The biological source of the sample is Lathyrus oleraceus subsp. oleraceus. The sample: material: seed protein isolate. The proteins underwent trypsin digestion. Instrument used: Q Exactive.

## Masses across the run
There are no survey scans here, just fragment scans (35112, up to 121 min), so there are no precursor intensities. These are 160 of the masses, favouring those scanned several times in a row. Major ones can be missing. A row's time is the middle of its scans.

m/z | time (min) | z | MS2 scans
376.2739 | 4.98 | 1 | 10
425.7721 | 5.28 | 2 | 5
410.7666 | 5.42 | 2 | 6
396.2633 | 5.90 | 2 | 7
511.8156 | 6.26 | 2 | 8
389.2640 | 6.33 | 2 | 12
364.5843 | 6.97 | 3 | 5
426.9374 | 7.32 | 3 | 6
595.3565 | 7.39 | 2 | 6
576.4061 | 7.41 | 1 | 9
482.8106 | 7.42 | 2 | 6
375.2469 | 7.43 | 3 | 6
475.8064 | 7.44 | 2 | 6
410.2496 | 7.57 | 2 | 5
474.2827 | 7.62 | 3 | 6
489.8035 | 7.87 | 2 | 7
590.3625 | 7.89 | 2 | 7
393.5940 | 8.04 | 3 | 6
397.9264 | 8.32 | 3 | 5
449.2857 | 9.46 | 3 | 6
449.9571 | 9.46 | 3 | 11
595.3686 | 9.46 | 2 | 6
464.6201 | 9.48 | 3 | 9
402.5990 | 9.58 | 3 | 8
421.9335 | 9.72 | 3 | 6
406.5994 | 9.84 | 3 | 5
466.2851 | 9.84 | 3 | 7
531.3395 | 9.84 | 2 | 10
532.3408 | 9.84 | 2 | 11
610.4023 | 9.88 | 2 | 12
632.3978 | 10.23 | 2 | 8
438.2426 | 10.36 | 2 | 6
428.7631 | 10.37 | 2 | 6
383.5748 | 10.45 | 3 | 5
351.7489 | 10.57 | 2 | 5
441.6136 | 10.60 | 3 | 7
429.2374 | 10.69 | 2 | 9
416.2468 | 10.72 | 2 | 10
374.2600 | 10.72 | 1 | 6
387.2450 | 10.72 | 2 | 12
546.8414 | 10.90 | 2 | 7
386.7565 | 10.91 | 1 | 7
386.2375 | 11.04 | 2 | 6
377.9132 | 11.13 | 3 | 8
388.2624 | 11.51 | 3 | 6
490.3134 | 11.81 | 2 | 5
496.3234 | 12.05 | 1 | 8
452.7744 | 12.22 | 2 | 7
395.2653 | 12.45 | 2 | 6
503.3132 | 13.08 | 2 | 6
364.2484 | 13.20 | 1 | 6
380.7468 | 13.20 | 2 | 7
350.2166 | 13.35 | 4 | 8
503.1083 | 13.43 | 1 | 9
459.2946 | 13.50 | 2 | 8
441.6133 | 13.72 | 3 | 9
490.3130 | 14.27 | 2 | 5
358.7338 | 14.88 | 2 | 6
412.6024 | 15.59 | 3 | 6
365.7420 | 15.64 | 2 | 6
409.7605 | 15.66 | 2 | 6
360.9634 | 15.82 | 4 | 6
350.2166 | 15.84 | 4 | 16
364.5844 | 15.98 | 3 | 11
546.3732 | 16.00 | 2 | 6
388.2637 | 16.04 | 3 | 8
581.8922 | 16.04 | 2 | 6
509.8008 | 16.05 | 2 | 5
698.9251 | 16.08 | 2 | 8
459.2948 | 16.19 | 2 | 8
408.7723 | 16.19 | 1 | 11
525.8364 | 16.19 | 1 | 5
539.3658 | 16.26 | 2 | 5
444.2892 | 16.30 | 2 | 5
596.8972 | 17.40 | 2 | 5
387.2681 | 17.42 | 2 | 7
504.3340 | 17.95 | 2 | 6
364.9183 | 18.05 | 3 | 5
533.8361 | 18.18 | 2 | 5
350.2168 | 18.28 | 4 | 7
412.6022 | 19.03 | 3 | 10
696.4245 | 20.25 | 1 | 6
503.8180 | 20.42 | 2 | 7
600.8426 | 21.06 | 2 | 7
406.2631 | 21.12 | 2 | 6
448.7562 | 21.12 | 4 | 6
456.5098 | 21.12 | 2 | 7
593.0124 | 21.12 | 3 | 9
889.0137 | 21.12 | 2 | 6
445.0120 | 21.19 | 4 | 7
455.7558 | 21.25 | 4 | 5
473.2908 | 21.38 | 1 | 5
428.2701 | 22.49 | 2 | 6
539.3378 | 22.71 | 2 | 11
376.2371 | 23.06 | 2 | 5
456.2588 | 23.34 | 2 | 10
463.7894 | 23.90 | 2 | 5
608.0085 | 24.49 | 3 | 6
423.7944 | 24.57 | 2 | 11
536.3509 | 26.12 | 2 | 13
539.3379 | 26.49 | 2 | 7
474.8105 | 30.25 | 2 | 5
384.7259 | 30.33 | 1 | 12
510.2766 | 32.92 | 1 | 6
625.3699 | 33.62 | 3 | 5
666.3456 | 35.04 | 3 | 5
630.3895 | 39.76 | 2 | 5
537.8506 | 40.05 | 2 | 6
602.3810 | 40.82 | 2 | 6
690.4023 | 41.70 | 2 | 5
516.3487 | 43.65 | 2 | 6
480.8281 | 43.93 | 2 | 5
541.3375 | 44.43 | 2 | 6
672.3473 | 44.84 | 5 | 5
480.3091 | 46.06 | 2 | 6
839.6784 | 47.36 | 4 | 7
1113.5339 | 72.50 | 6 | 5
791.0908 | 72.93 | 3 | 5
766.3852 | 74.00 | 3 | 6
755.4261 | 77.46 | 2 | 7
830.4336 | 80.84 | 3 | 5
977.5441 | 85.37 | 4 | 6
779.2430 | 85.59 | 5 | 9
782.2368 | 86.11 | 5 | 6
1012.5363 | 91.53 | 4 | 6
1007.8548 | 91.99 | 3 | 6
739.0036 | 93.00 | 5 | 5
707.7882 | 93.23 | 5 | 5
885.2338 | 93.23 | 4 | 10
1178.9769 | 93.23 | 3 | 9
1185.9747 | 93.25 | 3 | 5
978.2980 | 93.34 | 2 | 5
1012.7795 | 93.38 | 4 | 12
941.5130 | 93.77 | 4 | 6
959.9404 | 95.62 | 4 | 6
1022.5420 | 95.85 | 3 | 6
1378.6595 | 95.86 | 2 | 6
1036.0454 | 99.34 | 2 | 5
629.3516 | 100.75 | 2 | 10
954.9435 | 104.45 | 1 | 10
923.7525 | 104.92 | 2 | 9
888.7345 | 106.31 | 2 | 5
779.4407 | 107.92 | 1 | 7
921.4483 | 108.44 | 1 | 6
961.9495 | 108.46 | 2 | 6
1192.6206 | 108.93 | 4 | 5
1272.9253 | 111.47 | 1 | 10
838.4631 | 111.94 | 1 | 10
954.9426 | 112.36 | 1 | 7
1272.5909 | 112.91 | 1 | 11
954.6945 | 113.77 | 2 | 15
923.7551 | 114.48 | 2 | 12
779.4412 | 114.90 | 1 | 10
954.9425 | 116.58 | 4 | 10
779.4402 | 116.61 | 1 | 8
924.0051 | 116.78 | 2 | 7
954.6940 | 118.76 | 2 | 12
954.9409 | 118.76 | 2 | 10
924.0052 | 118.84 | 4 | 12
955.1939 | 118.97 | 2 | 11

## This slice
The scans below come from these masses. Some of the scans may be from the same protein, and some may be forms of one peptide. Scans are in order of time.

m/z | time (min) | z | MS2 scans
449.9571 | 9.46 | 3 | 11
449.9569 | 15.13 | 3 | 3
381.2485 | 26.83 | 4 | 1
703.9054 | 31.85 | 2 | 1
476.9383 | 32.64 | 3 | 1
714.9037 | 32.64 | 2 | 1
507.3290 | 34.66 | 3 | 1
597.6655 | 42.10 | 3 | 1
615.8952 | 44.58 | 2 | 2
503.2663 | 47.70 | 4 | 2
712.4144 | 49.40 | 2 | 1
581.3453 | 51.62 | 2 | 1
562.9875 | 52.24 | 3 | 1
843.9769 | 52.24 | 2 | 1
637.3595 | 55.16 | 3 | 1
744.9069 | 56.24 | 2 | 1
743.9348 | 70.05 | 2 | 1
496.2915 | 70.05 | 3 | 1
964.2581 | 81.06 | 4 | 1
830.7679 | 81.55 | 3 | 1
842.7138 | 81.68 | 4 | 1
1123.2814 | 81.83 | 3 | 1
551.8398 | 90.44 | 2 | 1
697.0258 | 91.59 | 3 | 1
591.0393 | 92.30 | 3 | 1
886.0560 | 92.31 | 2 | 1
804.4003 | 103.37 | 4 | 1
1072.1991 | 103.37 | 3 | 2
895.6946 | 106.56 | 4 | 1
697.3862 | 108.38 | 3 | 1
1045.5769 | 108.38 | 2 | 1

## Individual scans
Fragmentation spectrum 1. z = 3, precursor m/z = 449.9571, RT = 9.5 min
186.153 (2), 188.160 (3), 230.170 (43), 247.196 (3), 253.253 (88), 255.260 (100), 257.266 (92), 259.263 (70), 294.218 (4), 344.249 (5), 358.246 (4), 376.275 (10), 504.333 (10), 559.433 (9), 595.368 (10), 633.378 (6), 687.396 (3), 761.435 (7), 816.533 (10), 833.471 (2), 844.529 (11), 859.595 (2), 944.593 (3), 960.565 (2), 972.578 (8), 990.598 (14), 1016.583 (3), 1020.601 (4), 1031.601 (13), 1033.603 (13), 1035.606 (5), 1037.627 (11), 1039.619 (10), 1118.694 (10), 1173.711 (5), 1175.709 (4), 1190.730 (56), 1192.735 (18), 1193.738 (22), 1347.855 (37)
Top hit: no peptide assigned

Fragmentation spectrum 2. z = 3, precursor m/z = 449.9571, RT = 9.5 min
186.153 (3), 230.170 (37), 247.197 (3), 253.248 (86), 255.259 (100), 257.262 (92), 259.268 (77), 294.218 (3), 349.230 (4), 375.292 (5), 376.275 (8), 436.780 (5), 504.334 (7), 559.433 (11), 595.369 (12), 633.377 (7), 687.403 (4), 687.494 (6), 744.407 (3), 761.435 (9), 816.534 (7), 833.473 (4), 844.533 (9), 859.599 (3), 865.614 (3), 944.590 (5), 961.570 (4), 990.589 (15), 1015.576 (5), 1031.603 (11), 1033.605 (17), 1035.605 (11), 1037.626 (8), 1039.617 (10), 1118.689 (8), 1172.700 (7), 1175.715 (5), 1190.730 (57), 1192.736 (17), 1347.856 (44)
Top hit: unassigned

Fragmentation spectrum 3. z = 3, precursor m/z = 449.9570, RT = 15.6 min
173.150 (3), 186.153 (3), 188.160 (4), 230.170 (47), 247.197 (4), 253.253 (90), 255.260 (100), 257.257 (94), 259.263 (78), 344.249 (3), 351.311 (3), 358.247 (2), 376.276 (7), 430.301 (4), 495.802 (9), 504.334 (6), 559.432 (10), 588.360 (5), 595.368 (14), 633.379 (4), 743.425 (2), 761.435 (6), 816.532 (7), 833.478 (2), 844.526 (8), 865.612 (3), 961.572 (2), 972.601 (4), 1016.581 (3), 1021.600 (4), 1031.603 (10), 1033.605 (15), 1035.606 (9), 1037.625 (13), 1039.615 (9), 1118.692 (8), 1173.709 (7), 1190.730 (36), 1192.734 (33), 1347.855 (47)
Top hit: (tmt)-K(tmt)DAAAGK(tmt)
Conf.: tentative, 40%
From: Uncharacterized protein (KIW84_070842, A0A9D4ZSF1), if the peptide is right
Ion assignments: y1 376.276, y3 504.334, y6 761.435, b4 844.526, y6-H2O 743.425, a1 559.432, a4 816.532, precursor 1347.855, tag ion 230.170

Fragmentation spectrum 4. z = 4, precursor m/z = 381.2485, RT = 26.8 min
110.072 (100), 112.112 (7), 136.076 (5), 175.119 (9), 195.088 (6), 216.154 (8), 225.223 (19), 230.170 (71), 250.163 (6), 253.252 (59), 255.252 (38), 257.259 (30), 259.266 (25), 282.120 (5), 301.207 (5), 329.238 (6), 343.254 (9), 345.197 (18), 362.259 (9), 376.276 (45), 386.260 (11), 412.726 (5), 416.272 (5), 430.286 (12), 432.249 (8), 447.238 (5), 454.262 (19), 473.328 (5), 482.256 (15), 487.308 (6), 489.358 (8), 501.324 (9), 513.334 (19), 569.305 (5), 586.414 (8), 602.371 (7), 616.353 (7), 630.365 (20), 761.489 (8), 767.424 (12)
Top hit: (tmt)-DHPK(tmt)PIK(tmt)
Conf.: good, 85%
From: phenylalanine--tRNA ligase (KIW84_041513, A0A9D4X9V9)
Ion assignments: y1 376.276, y2 489.358, y3 586.414, b1 345.197, b2 482.256, a2 454.262, precursor²⁺ 761.489, Imm-H 110.072, tag ion 230.170

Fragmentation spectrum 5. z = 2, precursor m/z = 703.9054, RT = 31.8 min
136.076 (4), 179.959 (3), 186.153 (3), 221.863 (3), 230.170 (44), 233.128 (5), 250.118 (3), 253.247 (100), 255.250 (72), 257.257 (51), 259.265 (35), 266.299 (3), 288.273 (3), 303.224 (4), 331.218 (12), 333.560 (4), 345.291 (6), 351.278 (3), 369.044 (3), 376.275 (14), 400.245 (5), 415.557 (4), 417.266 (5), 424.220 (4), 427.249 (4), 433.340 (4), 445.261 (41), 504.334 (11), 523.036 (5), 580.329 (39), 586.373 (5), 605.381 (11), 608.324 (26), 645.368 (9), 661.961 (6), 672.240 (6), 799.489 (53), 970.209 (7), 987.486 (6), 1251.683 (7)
Top hit: (tmt)-TNYPPTQK(tmt)
Conf.: firm, 99%
From: Alpha/beta hydrolase fold-3 domain-containing protein (KIW84_073173, A0A9D4VQ65)
Ion assignments: y1 376.275, y2 504.334, y3 605.381, y5 799.489, y5²⁺ 400.245, b1 331.218, b2 445.261, b3 608.324, b2-H2O 427.249, a1 303.224, a2 417.266, a3 580.329, internal PPTQ 424.220, Imm-Y 136.076, tag ion 230.170

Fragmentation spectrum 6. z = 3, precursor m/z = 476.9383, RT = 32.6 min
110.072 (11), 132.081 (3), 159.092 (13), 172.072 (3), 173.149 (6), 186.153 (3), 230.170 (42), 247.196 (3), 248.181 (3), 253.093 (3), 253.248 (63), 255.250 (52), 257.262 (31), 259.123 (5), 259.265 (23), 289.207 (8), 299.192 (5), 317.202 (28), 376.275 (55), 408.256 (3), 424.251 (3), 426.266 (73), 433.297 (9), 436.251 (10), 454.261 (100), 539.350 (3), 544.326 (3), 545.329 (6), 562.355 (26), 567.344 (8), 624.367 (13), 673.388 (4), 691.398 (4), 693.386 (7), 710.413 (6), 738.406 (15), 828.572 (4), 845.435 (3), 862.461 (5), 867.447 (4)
Top hit: (tmt)-SHLGNEWK(tmt)
Conf.: firm, 99%
From: Ribosomal 40S subunit protein S23B (KIW84_031700, A0A9D5B0Y2)
Ion assignments: y1 376.275, y2 562.355, y3 691.398, y5 862.461, b1 317.202, b2 454.261, b3 567.344, b4 624.367, b5 738.406, b6 867.447, y2-NH3 545.329, y3-H2O 673.388, y5-NH3 845.435, b2-H2O 436.251, a1 289.207, a2 426.266, a3 539.350, a5 710.413, internal GN 172.072, Imm-H 110.072, Imm-W 159.092, tag ion 230.170

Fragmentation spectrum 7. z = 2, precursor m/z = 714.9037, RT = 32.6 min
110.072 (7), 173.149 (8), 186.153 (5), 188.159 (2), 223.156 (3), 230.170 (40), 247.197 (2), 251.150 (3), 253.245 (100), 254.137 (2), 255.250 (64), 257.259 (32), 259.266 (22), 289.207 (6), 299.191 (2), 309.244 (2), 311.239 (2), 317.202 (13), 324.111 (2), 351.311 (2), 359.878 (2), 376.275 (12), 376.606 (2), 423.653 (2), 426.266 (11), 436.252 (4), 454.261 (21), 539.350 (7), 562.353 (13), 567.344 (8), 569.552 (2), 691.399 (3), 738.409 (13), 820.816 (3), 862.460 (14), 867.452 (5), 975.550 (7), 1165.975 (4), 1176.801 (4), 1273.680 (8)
Same neutral mass as scan 6, in a different charge state and at about the same time. Shared peaks include that scan's b2, b3, b5, b6, y1, y2, y3 and y5.
Top hit: (tmt)-SHLGNEWK(tmt)
Conf.: firm, 99%
From: Ribosomal 40S subunit protein S23B (KIW84_031700, A0A9D5B0Y2)
Ion assignments: y1 376.275, y2 562.353, y3 691.399, y5 862.460, y6 975.550, b1 317.202, b2 454.261, b3 567.344, b5 738.409, b6 867.452, b2-H2O 436.252, a1 289.207, a2 426.266, a3 539.350, Imm-H 110.072, tag ion 230.170

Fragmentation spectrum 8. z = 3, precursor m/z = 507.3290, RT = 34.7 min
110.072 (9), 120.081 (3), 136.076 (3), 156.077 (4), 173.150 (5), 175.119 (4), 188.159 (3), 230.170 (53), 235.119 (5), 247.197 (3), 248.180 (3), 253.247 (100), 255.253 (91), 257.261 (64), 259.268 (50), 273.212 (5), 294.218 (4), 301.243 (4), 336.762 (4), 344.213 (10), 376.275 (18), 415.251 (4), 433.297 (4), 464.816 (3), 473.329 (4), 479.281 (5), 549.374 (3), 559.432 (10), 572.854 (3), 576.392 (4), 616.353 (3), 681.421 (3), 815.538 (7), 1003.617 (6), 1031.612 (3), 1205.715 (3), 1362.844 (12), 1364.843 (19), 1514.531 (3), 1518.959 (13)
Top hit: (tmt)-K(tmt)VEESIK(tmt)
Conf.: fair, 75%
From: CP12 domain-containing protein (KIW84_064411, A0A9D4WA57), if the peptide is right
Ion assignments: y1 376.275, y3 576.392, b1²⁺ 294.218, b3 815.538, b5 1031.612, b6²⁺ 572.854, y4-H2O²⁺ 344.213, a1 559.432, a5 1003.617, tag ion 230.170

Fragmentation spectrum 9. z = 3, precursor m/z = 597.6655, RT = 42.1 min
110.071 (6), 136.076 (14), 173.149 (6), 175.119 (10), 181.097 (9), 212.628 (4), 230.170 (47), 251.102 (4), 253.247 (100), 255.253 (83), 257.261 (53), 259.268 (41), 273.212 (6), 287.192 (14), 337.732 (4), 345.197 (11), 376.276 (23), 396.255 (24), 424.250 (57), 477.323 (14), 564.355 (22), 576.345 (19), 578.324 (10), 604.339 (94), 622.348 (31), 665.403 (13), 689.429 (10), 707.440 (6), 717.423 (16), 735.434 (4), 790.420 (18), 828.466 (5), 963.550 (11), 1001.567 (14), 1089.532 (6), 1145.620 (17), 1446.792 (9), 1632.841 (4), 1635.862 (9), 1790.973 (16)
Top hit: unassigned
Some peaks fit a peptide that may have been co-isolated: (tmt)-GHPTLIDYTSTK(tmt)/3 at m/z 597.67, with y1 376.276, b2 424.250, y2 477.323, y3 564.355, b4 622.348, y4 665.403, b5 735.434, y5 828.466, b7 963.550

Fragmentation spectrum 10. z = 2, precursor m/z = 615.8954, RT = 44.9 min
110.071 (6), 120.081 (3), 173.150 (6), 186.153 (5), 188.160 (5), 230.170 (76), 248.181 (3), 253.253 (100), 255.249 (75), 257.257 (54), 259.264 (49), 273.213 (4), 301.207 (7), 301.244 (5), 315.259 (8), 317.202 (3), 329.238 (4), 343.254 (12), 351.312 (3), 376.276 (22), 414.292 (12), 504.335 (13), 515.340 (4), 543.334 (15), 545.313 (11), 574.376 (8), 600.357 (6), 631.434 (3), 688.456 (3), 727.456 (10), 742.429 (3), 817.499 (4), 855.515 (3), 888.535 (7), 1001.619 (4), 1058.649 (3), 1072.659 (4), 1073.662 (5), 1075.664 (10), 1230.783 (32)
Top hit: (tmt)-AIEALQK(tmt)
Conf.: tentative, 60%
Other candidates: (tmt)-IAEAIQK(tmt), speculative, 15%
More than one peptide fits the precursor and some of the fragments.
Ion assignments, assuming the first: y1 376.276, y2 504.335, y4 688.456, y5 817.499, b1 301.207, b2 414.292, b3 543.334, b5 727.456, b6 855.515, a1 273.213, a3 515.340, precursor 1230.783, tag ion 230.170

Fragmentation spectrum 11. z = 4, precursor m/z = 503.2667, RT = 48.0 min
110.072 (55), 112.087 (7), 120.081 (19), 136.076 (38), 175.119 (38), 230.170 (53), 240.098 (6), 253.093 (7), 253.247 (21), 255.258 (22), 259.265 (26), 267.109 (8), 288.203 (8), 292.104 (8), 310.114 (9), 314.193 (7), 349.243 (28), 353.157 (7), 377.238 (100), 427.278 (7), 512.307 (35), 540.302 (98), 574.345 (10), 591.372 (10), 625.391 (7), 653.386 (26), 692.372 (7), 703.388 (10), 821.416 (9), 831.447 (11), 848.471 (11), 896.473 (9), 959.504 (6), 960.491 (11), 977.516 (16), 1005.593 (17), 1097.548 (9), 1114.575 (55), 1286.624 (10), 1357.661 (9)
Top hit: no peptide assigned

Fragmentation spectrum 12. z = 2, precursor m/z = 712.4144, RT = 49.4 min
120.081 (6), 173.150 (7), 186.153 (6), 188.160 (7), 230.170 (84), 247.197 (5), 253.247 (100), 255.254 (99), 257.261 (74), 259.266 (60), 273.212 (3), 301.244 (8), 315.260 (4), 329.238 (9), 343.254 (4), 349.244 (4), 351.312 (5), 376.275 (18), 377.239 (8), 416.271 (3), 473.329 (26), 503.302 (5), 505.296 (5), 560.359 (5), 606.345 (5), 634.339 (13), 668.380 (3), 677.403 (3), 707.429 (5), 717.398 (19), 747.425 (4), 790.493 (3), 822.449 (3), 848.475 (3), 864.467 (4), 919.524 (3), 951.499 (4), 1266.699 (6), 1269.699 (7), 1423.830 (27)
Top hit: (tmt)-VSSVDFSPK(tmt)
Conf.: firm, 99%
From: Uncharacterized protein (KIW84_044937, A0A9D4XHP6)
Ion assignments: y1 376.275, y2 473.329, y3 560.359, y4 707.429, y5 822.449, b1 329.238, b2 416.271, b3 503.302, b5 717.398, b6 864.467, b7 951.499, a1 301.244, Imm-F 120.081, tag ion 230.170

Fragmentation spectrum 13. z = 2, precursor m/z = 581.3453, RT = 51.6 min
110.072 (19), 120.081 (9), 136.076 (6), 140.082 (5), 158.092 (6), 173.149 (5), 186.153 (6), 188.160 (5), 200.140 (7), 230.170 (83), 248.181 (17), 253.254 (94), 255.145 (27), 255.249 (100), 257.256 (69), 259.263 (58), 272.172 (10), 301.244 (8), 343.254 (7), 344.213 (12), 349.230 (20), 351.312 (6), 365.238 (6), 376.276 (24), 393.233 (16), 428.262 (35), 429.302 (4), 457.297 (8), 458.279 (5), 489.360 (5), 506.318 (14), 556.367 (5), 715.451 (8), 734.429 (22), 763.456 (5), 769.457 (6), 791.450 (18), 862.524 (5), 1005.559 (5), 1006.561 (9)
Top hit: (tmt)-YILDGVPR
Conf.: firm, 99%
From: 3-phosphoshikimate 1-carboxyvinyltransferase (KIW84_076435, A0A9D4VY17)
Ion assignments: y2 272.172, y4 428.262, y7 769.457, b1 393.233, b2 506.318, b4 734.429, b5 791.450, y1-NH3 158.092, y2-NH3 255.145, a1 365.238, a5 763.456, Imm-Y 136.076, tag ion 230.170

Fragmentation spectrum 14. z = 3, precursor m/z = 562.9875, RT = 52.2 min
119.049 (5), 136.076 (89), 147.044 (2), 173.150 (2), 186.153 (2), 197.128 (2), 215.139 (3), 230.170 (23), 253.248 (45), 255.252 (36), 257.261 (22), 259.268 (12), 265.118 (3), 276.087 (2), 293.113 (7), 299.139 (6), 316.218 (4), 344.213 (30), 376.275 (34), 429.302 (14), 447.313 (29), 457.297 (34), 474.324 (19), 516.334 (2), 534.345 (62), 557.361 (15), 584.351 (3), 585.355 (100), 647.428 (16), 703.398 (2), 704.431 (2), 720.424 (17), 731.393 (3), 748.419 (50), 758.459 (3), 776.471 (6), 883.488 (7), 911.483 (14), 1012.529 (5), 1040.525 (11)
Top hit: (tmt)-NLQYYEISAK(tmt)
Conf.: firm, 99%
From: GTP-binding nuclear protein (KIW84_050992, A0A9D4WLG9)
Ion assignments: y1 376.275, y2 447.313, y3 534.345, y4 647.428, y5 776.471, b1 344.213, b2 457.297, b3 585.355, b4 748.419, b5 911.483, b6 1040.525, y3-H2O 516.334, y5-H2O 758.459, b4-NH3 731.393, a1 316.218, a2 429.302, a3 557.361, a4 720.424, a5 883.488, a6 1012.529, internal YE-CO 265.118, internal YE 293.113, Imm-Y 136.076, tag ion 230.170

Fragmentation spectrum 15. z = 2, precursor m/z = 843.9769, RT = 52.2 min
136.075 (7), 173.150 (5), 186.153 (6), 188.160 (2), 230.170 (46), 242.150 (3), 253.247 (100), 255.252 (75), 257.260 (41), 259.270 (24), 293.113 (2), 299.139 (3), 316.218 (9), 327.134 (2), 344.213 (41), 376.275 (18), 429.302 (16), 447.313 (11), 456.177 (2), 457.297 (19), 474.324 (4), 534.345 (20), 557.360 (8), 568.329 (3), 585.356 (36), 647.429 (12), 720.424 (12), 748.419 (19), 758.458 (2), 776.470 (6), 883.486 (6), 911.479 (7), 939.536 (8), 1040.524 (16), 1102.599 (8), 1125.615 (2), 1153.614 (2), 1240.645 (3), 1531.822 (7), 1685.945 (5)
Same neutral mass as scan 14, in a different charge state and at about the same time. The peaks in common include scan 14's b4, b5, b6, y1, y2, y3, y4 and y5.
Top hit: (tmt)-NLQYYEISAK(tmt)
Conf.: firm, 99%
From: GTP-binding nuclear protein (KIW84_050992, A0A9D4WLG9)
Ion assignments: y1 376.275, y2 447.313, y3 534.345, y4 647.429, y5 776.470, y6 939.536, y7 1102.599, b1 344.213, b2 457.297, b3 585.356, b4 748.419, b5 911.479, b6 1040.524, b7 1153.614, b8 1240.645, y5-H2O 758.458, b3-NH3 568.329, a1 316.218, a2 429.302, a3 557.360, a4 720.424, a5 883.486, a7 1125.615, internal LQ 242.150, internal YE 293.113, internal YY-CO 299.139, internal YY 327.134, internal YYE 456.177, Imm-Y 136.075, tag ion 230.170

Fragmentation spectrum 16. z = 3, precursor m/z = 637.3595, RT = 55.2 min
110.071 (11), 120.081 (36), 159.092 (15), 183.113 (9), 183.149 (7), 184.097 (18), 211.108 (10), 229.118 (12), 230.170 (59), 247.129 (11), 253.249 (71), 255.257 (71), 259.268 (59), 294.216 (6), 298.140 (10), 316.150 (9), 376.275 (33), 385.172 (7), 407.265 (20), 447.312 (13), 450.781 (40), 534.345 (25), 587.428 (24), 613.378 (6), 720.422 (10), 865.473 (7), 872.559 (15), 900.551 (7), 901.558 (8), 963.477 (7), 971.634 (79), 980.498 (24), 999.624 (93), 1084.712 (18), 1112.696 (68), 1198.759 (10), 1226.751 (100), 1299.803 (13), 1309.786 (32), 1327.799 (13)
Top hit: (tmt)-HGVDLNDPLWSAK(tmt)
Conf.: good, 90%
From: Catalyzes methyl transfer from S-methylmethionine (SMM) to adenosyl-L-homocysteine (AdoMet) (KIW84_065574, A0A9D4WH87)
Ion assignments: y1 376.275, y2 447.312, y3 534.345, y4 720.422, b6 865.473, b7 980.498, b7-NH3 963.477, Imm-H 110.071, Imm-W 159.092, tag ion 230.170

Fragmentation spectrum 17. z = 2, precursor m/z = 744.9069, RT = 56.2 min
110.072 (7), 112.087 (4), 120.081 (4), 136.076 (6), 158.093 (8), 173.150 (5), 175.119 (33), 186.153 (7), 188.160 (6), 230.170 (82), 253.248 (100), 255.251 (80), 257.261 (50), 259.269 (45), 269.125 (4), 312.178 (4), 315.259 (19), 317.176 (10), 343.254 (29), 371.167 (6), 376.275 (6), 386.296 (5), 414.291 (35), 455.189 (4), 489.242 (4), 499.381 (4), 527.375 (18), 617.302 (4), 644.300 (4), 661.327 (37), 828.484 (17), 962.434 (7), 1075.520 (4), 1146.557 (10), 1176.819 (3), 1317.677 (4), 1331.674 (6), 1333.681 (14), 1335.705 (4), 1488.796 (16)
Top hit: (tmt)-LAIWDTAGQER
Conf.: firm, 99%
From: Ras- protein rabc1 (KIW84_061139, A0A9D4W255)
Ion assignments: y1 175.119, y4 489.242, y6 661.327, y8 962.434, y9 1075.520, y10 1146.557, b1 343.254, b2 414.291, b3 527.375, b5 828.484, y1-NH3 158.093, y6-NH3 644.300, a1 315.259, a2 386.296, a3 499.381, precursor 1488.796, Imm-R-NH3 112.087, tag ion 230.170

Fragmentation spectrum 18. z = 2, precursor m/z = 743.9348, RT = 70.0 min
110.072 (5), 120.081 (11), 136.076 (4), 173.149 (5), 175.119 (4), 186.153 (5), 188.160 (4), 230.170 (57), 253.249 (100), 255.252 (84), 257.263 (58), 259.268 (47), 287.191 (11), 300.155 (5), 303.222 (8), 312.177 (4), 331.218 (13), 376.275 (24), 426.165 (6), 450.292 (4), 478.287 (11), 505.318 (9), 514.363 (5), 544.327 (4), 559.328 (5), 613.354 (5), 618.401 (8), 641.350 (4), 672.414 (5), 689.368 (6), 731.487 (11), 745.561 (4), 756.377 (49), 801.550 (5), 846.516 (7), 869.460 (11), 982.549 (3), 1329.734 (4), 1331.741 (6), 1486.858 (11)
Top hit: (tmt)-TFYDLLEK(tmt)
Conf.: firm, 99%
From: CP12 domain-containing protein (KIW84_064411, A0A9D4WA57)
Ion assignments: y1 376.275, y2 505.318, y3 618.401, y4 731.487, y5 846.516, b1 331.218, b2 478.287, b3 641.350, b4 756.377, b5 869.460, b6 982.549, a1 303.222, a2 450.292, a3 613.354, precursor 1486.858, internal FYD 426.165, Imm-F 120.081, Imm-Y 136.076, tag ion 230.170

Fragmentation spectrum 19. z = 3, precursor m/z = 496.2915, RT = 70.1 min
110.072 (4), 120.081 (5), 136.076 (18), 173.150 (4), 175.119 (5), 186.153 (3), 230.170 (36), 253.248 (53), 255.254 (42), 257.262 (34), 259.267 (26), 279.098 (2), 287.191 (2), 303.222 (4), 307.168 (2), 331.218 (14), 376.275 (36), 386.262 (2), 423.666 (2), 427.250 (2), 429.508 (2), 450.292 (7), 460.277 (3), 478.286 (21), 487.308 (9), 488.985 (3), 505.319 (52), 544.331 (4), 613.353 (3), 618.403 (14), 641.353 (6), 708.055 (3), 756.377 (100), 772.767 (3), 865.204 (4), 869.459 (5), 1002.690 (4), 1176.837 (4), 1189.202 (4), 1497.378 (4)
Same neutral mass as scan 18, at another charge and at about the same time. Recurring here: that scan's b1, b2, b3, b4, b5, y1, y2 and y3.
Top hit: (tmt)-TFYDLLEK(tmt)
Conf.: firm, 99%
From: CP12 domain-containing protein (KIW84_064411, A0A9D4WA57)
Ion assignments: y1 376.275, y2 505.319, y3 618.403, b1 331.218, b2 478.286, b3 641.353, b4 756.377, b5 869.459, y2-H2O 487.308, b2-H2O 460.277, a1 303.222, a2 450.292, a3 613.353, internal YD 279.098, Imm-F 120.081, Imm-Y 136.076, tag ion 230.170

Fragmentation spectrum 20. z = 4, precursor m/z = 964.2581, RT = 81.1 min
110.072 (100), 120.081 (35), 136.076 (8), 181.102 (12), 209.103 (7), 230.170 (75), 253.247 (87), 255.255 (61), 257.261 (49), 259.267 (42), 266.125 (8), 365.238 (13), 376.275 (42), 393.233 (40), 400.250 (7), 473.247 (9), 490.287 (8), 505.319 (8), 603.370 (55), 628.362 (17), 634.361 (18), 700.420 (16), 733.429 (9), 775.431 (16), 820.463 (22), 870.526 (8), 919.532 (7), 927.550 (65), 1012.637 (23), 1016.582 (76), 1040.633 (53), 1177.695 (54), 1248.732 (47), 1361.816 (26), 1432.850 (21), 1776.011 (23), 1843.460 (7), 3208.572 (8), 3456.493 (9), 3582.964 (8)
Top hit: (tmt)-YPIPVAGLHALALDDSEAFFTDHQPVSVEEK(tmt)
Conf.: firm, 99%
From: TOM1-like protein 2 (KIW84_032041, A0A9D5B1P8)
Ion assignments: y1 376.275, y2 505.319, y3 634.361, y4 733.429, y5 820.463, y6 919.532, y7 1016.582, b1 393.233, b2 490.287, b3 603.370, b4 700.420, b6 870.526, b7 927.550, b8 1040.633, b9 1177.695, b10 1248.732, b11 1361.816, b12 1432.850, a1 365.238, a8 1012.637, internal HA 209.103, internal HQ 266.125, Imm-H 110.072, Imm-F 120.081, Imm-Y 136.076, tag ion 230.170

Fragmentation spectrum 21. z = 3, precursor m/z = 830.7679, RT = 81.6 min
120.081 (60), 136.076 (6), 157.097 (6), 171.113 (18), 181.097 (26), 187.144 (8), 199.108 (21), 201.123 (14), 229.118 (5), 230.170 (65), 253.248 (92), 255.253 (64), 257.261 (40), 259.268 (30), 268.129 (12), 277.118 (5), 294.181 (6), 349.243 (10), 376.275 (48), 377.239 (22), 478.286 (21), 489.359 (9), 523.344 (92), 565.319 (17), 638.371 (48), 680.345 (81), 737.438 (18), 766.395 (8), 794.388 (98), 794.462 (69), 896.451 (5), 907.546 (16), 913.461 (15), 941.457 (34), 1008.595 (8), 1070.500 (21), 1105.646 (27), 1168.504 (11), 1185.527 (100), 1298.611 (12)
Top hit: (tmt)-FTSDNFEDLSPTIGVDFK(tmt)
Conf.: firm, 99%
From: Ras- protein rabc1 (KIW84_061139, A0A9D4W255)
Ion assignments: y1 376.275, y2 523.344, y3 638.371, y4 737.438, y5 794.462, y6 907.546, y7 1008.595, y8 1105.646, b1 377.239, b2 478.286, b3 565.319, b4 680.345, b5 794.388, b6 941.457, b7 1070.500, b8 1185.527, b9 1298.611, b8-NH3 1168.504, a1 349.243, a5 766.395, a6 913.461, internal GV 157.097, internal IG 171.113, internal PT-H2O 181.097, internal PT 199.108, internal LS 201.123, internal DL 229.118, internal FE 277.118, Imm-F 120.081, tag ion 230.170

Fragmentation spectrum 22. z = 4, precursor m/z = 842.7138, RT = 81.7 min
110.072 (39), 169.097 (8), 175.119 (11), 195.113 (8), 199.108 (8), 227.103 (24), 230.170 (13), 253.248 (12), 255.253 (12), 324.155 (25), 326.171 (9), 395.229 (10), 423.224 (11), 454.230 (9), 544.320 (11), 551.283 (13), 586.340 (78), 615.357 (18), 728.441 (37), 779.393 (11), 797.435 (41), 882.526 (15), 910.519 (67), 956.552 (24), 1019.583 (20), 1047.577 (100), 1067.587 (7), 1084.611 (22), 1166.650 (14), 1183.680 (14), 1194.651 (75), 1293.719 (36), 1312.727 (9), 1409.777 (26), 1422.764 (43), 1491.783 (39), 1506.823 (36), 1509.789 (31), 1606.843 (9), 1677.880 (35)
Top hit: (tmt)-LAGDPNLHFVESPALAPPEVQIDIALQQR
Conf.: tentative, 50%
Other candidates: (tmt)-LAGDPNLHFVESPALAPPEVQIDLALQQR, tentative, 50%
Leucine and isoleucine cannot be told apart here.
From: GTP-binding nuclear protein (KIW84_050992, A0A9D4WLG9)
Ion assignments, assuming the first: y1 175.119, y4 544.320, y5 615.357, y6 728.441, y8 956.552, y9 1084.611, y10 1183.680, y11 1312.727, y12 1409.777, y13 1506.823, b4 586.340, b6 797.435, b7 910.519, b8 1047.577, b9 1194.651, b10 1293.719, b11 1422.764, b12 1509.789, b13 1606.843, b14 1677.880, y9-NH3 1067.587, y10-NH3 1166.650, b12-H2O 1491.783, a7 882.526, a8 1019.583, internal PA 169.097, internal PP 195.113, internal PE-CO 199.108, internal PE 227.103, internal PPE 324.155, internal PEV 326.171, internal PPEV 423.224, internal PEVQ 454.230, internal PPEVQ 551.283, Imm-H 110.072, tag ion 230.170

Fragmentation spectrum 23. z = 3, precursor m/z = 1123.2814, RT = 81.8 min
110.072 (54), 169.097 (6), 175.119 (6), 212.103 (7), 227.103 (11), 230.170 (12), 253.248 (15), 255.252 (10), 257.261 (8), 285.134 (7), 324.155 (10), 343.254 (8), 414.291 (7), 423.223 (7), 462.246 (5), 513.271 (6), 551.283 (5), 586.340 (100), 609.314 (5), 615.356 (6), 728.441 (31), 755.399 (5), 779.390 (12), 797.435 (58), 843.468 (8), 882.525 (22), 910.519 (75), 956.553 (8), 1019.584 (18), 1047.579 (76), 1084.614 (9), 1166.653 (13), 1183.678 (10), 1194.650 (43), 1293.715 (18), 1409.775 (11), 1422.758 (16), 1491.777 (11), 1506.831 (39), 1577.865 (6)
Top hit: (tmt)-LAGDPNLHFVESPALAPPEVQIDIALQQR
Conf.: tentative, 50%
Other candidates: (tmt)-LAGDPNLHFVESPALAPPEVQIDLALQQR, tentative, 50%
Leucine and isoleucine cannot be told apart here.
From: GTP-binding nuclear protein (KIW84_050992, A0A9D4WLG9)
Ion assignments, assuming the first: y1 175.119, y5 615.356, y6 728.441, y7 843.468, y8 956.553, y9 1084.614, y10 1183.678, y12 1409.775, y13 1506.831, y14 1577.865, b1 343.254, b2 414.291, b4 586.340, b6 797.435, b7 910.519, b8 1047.579, b9 1194.650, b10 1293.715, b11 1422.758, b12²⁺ 755.399, y10-NH3 1166.653, b12-H2O 1491.777, a7 882.525, a8 1019.584, internal PA 169.097, internal PN 212.103, internal PE 227.103, internal HF 285.134, internal PPE 324.155, internal PPEV 423.223, internal PNLH 462.246, internal PPEVQ 551.283, internal PNLHF 609.314, Imm-H 110.072, tag ion 230.170

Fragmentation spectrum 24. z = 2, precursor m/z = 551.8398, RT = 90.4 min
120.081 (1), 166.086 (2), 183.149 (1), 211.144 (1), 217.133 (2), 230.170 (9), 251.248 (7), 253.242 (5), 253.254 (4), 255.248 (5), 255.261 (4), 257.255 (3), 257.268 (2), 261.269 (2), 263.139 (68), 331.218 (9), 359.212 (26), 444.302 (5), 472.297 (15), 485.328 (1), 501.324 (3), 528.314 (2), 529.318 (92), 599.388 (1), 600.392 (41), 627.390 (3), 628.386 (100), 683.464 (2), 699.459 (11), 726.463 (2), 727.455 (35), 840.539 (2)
Top hit: no peptide assigned

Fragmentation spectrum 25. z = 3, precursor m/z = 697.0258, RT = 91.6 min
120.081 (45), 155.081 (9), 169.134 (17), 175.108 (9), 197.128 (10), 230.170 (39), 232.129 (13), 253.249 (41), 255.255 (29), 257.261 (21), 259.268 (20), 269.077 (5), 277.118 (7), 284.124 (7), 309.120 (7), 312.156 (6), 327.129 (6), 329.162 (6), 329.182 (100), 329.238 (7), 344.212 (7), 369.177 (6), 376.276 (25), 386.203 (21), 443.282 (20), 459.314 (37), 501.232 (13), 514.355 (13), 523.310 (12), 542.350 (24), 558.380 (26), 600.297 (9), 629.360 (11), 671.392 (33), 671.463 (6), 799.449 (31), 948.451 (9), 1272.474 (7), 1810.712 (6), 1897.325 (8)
Top hit: [+229.1629]-VNVEQC[+45.9877]FEELVM[+15.9949]K[+229.1629] selected as M+1
Conf.: good, 90%
From: Ras- protein rabc1 (KIW84_061139, A0A9D4W255)
Ion assignments: y1 376.276, y2 523.310, b1 329.238, b2 443.282, b3 542.350, b4 671.392, b5 799.449, b6 948.451, y2-CH4SO 459.314, y3-CH4SO 558.380, y4-CH4SO 671.463, a3 514.355, Imm-F 120.081, tag ion 230.170

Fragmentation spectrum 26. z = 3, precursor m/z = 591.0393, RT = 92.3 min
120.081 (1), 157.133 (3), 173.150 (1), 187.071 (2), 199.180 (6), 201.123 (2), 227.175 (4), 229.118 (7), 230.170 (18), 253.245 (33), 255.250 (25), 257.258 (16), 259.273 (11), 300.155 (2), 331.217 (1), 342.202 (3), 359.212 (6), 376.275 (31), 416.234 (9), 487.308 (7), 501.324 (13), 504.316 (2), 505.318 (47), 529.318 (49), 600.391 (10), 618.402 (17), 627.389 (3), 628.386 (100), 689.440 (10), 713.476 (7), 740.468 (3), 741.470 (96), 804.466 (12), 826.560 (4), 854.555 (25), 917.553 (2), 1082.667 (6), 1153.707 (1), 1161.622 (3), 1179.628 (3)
Top hit: (tmt)-EGLVLLIDAIEK(tmt)
Conf.: firm, 99%
From: phosphopyruvate hydratase (KIW84_010695, A0A9D4YKS0)
Ion assignments: y1 376.275, y2 505.318, y3 618.402, y4 689.440, y5 804.466, y6 917.553, b1 359.212, b2 416.234, b3 529.318, b4 628.386, b5 741.470, b6 854.555, b8 1082.667, b9 1153.707, y2-H2O 487.308, y3-H2O 600.391, a1 331.217, a3 501.324, a5 713.476, a6 826.560, internal DA 187.071, internal LL-CO 199.180, internal ID-CO 201.123, internal LL 227.175, internal ID 229.118, internal IDA 300.155, internal LID 342.202, tag ion 230.170

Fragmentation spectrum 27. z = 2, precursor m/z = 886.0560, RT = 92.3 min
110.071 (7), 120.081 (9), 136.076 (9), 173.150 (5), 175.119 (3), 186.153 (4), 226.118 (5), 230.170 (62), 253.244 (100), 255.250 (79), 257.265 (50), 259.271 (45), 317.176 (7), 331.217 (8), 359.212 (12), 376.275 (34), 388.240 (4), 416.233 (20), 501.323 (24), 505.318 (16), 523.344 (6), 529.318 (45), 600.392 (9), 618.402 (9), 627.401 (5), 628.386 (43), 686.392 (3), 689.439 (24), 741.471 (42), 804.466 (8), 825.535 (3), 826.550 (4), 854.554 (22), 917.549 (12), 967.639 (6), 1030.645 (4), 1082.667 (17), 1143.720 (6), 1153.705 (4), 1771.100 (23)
The same neutral mass as scan 26, in a different charge state and at about the same time. Shared peaks include scan 26's b8, b9, y1, y2, y3, y4, y5 and y6.
Top hit: (tmt)-EGLVLLIDAIEK(tmt)
Conf.: firm, 99%
From: phosphopyruvate hydratase (KIW84_010695, A0A9D4YKS0)
Ion assignments: y1 376.275, y2 505.318, y3 618.402, y4 689.439, y5 804.466, y6 917.549, y8 1143.720, b1 359.212, b2 416.233, b3 529.318, b4 628.386, b5 741.471, b6 854.554, b7 967.639, b8 1082.667, b9 1153.705, y3-H2O 600.392, a1 331.217, a2 388.240, a3 501.323, precursor 1771.100, tag ion 230.170

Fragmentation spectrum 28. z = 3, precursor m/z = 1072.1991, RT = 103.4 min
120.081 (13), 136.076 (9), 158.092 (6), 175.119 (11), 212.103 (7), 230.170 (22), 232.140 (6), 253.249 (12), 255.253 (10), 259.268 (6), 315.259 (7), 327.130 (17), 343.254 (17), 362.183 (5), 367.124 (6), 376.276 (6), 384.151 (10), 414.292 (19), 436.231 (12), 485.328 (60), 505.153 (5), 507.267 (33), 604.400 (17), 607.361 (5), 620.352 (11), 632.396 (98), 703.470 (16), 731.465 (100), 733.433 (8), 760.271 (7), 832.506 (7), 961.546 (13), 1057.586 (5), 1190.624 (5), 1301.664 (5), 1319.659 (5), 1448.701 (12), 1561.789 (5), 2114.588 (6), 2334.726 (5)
Top hit: [+229.1629]-IAAFVPNDGC[+45.9877]LNYIEENDEVLIAGFGR
Conf.: good, 90%
From: Ribosomal 40S subunit protein S23B (KIW84_031700, A0A9D5B0Y2)
Ion assignments: y1 175.119, y2 232.140, y4 436.231, y5 507.267, y6 620.352, y7 733.433, y8 832.506, y9 961.546, y11 1190.624, y12 1319.659, y13 1448.701, y14 1561.789, b1 343.254, b2 414.292, b3 485.328, b4 632.396, b5 731.465, b8 1057.586, y1-NH3 158.092, y3-NH3 362.183, a1 315.259, a4 604.400, a5 703.470, internal PN 212.103, internal PND 327.130, internal PNDG 384.151, Imm-F 120.081, Imm-Y 136.076, tag ion 230.170

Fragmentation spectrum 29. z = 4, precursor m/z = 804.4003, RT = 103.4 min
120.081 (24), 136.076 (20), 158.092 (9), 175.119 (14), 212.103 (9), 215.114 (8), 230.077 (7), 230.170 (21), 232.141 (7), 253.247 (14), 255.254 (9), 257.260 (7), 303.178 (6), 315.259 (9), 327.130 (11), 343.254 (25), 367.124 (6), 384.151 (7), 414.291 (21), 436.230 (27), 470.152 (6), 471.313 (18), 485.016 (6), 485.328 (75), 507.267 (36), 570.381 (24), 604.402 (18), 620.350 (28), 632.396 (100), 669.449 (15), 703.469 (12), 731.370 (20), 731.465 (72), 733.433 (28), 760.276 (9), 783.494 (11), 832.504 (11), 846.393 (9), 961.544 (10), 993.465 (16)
The same neutral mass as scan 28, at another charge and at about the same time. Recurring here: that scan's y1, y2, y4, y5, y6, y7, y8 and y9.
Top hit: [+229.1629]-IAAFVPNDGC[+45.9877]LNYIEENDEVLIAGFGR
Conf.: good, 90%
From: Ribosomal 40S subunit protein S23B (KIW84_031700, A0A9D5B0Y2)
Ion assignments: y1 175.119, y2 232.141, y4 436.230, y5 507.267, y6 620.350, y7 733.433, y8 832.504, y9 961.544, b1 343.254, b2 414.291, b3 485.328, b4 632.396, b5 731.465, y1-NH3 158.092, y2-NH3 215.114, a1 315.259, a4 604.402, a5 703.469, internal PN 212.103, internal ND 230.077, internal PND 327.130, internal PNDG 384.151, Imm-F 120.081, Imm-Y 136.076, tag ion 230.170

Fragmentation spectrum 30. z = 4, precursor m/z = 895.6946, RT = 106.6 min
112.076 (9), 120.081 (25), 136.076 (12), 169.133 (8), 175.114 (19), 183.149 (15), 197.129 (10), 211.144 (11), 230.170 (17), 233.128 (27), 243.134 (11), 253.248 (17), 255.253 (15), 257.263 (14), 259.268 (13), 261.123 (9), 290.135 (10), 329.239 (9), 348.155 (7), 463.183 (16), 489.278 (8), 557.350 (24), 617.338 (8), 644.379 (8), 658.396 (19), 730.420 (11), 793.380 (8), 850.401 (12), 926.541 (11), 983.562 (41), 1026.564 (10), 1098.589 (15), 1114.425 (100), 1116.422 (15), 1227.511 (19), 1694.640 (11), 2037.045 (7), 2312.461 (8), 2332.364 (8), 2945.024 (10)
Top hit: [+229.1629]-VLDSC[+45.9877]GC[+45.9877]DIIELGVPYSDPLADGPVIQAAATR
Conf.: good, 90%
From: CTPxI, variant 2 (KIW84_031560, A0A9D4XRJ6)
Ion assignments: y5 489.278, y6 617.338, y7 730.420, y9 926.541, y10 983.562, y11 1098.589, b1 329.239, b3 557.350, b4 644.379, b5 793.380, b6 850.401, b8 1114.425, b9 1227.511, internal VP-CO 169.133, internal PL-CO 183.149, internal VP 197.129, internal PL 211.144, internal PY-CO 233.128, internal IE 243.134, internal PY 261.123, internal PYS 348.155, internal PYSD 463.183, Imm-Y 136.076, tag ion 230.170

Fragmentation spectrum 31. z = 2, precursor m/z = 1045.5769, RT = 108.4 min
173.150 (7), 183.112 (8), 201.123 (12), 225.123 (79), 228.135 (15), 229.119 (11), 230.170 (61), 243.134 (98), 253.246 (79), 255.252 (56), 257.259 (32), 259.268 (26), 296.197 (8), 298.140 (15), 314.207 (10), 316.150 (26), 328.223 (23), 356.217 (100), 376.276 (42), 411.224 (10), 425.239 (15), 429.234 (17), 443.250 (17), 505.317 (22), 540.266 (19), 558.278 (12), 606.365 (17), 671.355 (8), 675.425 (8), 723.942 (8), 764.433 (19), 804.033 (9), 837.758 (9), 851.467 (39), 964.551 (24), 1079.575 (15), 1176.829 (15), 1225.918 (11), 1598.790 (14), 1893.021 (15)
Top hit: (ac)-SLLSDLINLDLSGTTEK(tmt)
Conf.: firm, 99%
From: a variant or close relative of Glutamine synthetase (KIW84_021501, A0A9D4Y966)
Ion assignments: y1 376.276, y2 505.317, y3 606.365, y5 764.433, y6 851.467, y7 964.551, y8 1079.575, b2 243.134, b3 356.217, b4 443.250, b5 558.278, b6 671.355, b2-H2O 225.123, b4-H2O 425.239, b5-H2O 540.266, a3 328.223, internal LS-H2O 183.112, internal LS 201.123, internal IN 228.135, internal DL 229.119, internal LLS-H2O 296.197, internal LSD-H2O 298.140, internal LLS 314.207, internal LSD 316.150, internal LLSD 429.234, tag ion 230.170

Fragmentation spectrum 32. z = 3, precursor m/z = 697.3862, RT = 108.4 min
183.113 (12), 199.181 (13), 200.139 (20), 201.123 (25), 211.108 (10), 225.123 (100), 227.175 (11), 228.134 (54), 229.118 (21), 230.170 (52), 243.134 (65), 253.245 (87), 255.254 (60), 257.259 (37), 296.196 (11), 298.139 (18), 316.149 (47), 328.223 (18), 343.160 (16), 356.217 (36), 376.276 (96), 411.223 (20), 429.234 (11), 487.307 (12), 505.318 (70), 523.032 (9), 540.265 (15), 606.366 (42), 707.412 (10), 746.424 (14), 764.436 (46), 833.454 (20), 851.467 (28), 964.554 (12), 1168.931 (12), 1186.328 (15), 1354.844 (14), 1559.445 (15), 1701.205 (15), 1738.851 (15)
Same neutral mass as scan 31, in a different charge state and at about the same time. Recurring here: scan 31's b2, b3, y1, y2, y3, y5, y6 and y7.
Top hit: (ac)-SLLSDLINLDLSGTTEK(tmt)
Conf.: firm, 99%
From: a variant or close relative of Glutamine synthetase (KIW84_021501, A0A9D4Y966)
Ion assignments: y1 376.276, y2 505.318, y3 606.366, y4 707.412, y5 764.436, y6 851.467, y7 964.554, b2 243.134, b3 356.217, y2-H2O 487.307, y5-H2O 746.424, y6-H2O 833.454, b2-H2O 225.123, b5-H2O 540.265, a3 328.223, internal LS-H2O 183.113, internal LL-CO 199.181, internal IN-CO 200.139, internal LS 201.123, internal LL 227.175, internal IN 228.134, internal DL 229.118, internal LSD-H2O 298.139, internal LSD 316.149, internal NLD 343.160, internal LLSD 429.234, tag ion 230.170

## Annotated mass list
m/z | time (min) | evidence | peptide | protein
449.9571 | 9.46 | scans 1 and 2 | unlabelled | -
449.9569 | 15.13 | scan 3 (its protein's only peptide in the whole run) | (tmt)-K(tmt)DAAAGK(tmt) (only a guess) | Uncharacterized protein (A0A9D4ZSF1), if the peptide is right (rests on one peptide)
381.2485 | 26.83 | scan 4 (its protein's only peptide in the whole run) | (tmt)-DHPK(tmt)PIK(tmt) | phenylalanine--tRNA ligase (A0A9D4X9V9) (rests on one peptide)
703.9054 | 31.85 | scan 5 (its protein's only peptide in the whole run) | (tmt)-TNYPPTQK(tmt) | Alpha/beta hydrolase fold-3 domain-containing protein (A0A9D4VQ65) (rests on one peptide)
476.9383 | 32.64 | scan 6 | (tmt)-SHLGNEWK(tmt) | Ribosomal 40S subunit protein S23B (A0A9D5B0Y2)
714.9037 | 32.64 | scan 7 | (tmt)-SHLGNEWK(tmt) | Ribosomal 40S subunit protein S23B (A0A9D5B0Y2)
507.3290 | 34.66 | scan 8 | (tmt)-K(tmt)VEESIK(tmt) (uncertain) | CP12 domain-containing protein (A0A9D4WA57), if the peptide is right
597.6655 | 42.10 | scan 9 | unlabelled | -
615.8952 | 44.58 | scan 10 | (tmt)-AIEALQK(tmt) (uncertain) | -
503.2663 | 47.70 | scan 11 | unlabelled | -
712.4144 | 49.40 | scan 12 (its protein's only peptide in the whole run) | (tmt)-VSSVDFSPK(tmt) | Uncharacterized protein (A0A9D4XHP6) (rests on one peptide)
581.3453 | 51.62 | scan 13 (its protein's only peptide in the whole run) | (tmt)-YILDGVPR | 3-phosphoshikimate 1-carboxyvinyltransferase (A0A9D4VY17) (rests on one peptide)
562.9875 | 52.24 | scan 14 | (tmt)-NLQYYEISAK(tmt) | GTP-binding nuclear protein (A0A9D4WLG9)
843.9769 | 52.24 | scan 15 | (tmt)-NLQYYEISAK(tmt) | GTP-binding nuclear protein (A0A9D4WLG9)
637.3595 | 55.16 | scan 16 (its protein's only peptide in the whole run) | (tmt)-HGVDLNDPLWSAK(tmt) | Catalyzes methyl transfer from S-methylmethionine (SMM) to adenosyl-L-homocysteine (AdoMet) (A0A9D4WH87) (rests on one peptide)
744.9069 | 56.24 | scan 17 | (tmt)-LAIWDTAGQER | Ras- protein rabc1 (A0A9D4W255)
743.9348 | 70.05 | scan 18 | (tmt)-TFYDLLEK(tmt) | CP12 domain-containing protein (A0A9D4WA57)
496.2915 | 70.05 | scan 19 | (tmt)-TFYDLLEK(tmt) | CP12 domain-containing protein (A0A9D4WA57)
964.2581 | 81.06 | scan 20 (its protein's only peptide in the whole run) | (tmt)-YPIPVAGLHALALDDSEAFFTDHQPVSVEEK(tmt) | TOM1-like protein 2 (A0A9D5B1P8) (rests on one peptide)
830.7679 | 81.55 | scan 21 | (tmt)-FTSDNFEDLSPTIGVDFK(tmt) | Ras- protein rabc1 (A0A9D4W255)
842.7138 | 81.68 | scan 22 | (tmt)-LAGDPNLHFVESPALAPPEVQIDIALQQR (I or L uncertain) | GTP-binding nuclear protein (A0A9D4WLG9)
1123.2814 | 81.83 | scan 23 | (tmt)-LAGDPNLHFVESPALAPPEVQIDIALQQR (I or L uncertain) | GTP-binding nuclear protein (A0A9D4WLG9)
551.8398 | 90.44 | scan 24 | unlabelled | -
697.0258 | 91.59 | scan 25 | [+229.1629]-VNVEQC[+45.9877]FEELVM[+15.9949]K[+229.1629] selected as M+1 | Ras- protein rabc1 (A0A9D4W255)
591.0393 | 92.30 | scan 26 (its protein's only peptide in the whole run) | (tmt)-EGLVLLIDAIEK(tmt) | phosphopyruvate hydratase (A0A9D4YKS0) (rests on one peptide)
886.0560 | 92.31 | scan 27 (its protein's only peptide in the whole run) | (tmt)-EGLVLLIDAIEK(tmt) | phosphopyruvate hydratase (A0A9D4YKS0) (rests on one peptide)
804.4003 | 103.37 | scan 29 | [+229.1629]-IAAFVPNDGC[+45.9877]LNYIEENDEVLIAGFGR | Ribosomal 40S subunit protein S23B (A0A9D5B0Y2)
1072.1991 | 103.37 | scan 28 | [+229.1629]-IAAFVPNDGC[+45.9877]LNYIEENDEVLIAGFGR | Ribosomal 40S subunit protein S23B (A0A9D5B0Y2)
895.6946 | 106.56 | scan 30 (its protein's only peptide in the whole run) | [+229.1629]-VLDSC[+45.9877]GC[+45.9877]DIIELGVPYSDPLADGPVIQAAATR | CTPxI, variant 2 (A0A9D4XRJ6) (rests on one peptide)
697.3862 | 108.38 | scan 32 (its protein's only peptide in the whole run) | (ac)-SLLSDLINLDLSGTTEK(tmt) | a variant or close relative of Glutamine synthetase (A0A9D4Y966) (rests on one peptide)
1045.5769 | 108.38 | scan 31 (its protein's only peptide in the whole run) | (ac)-SLLSDLINLDLSGTTEK(tmt) | a variant or close relative of Glutamine synthetase (A0A9D4Y966) (rests on one peptide)

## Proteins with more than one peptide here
- Scans 6, 7, 28 and 29: 2 peptides of Ribosomal 40S subunit protein S23B (KIW84_031700, A0A9D5B0Y2). These scans cover residues 30-37 and 80-106 of its 142 residues.
- Scans 14, 15, 22 and 23: 2 peptides of GTP-binding nuclear protein (KIW84_050992, A0A9D4WLG9). These scans cover residues 146-155 and 171-199 of its 221 residues.
- Scans 17, 21 and 25: 3 peptides of Ras- protein rabc1 (KIW84_061139, A0A9D4W255). These scans cover residues 36-53, 66-76 and 165-177 of its 214 residues.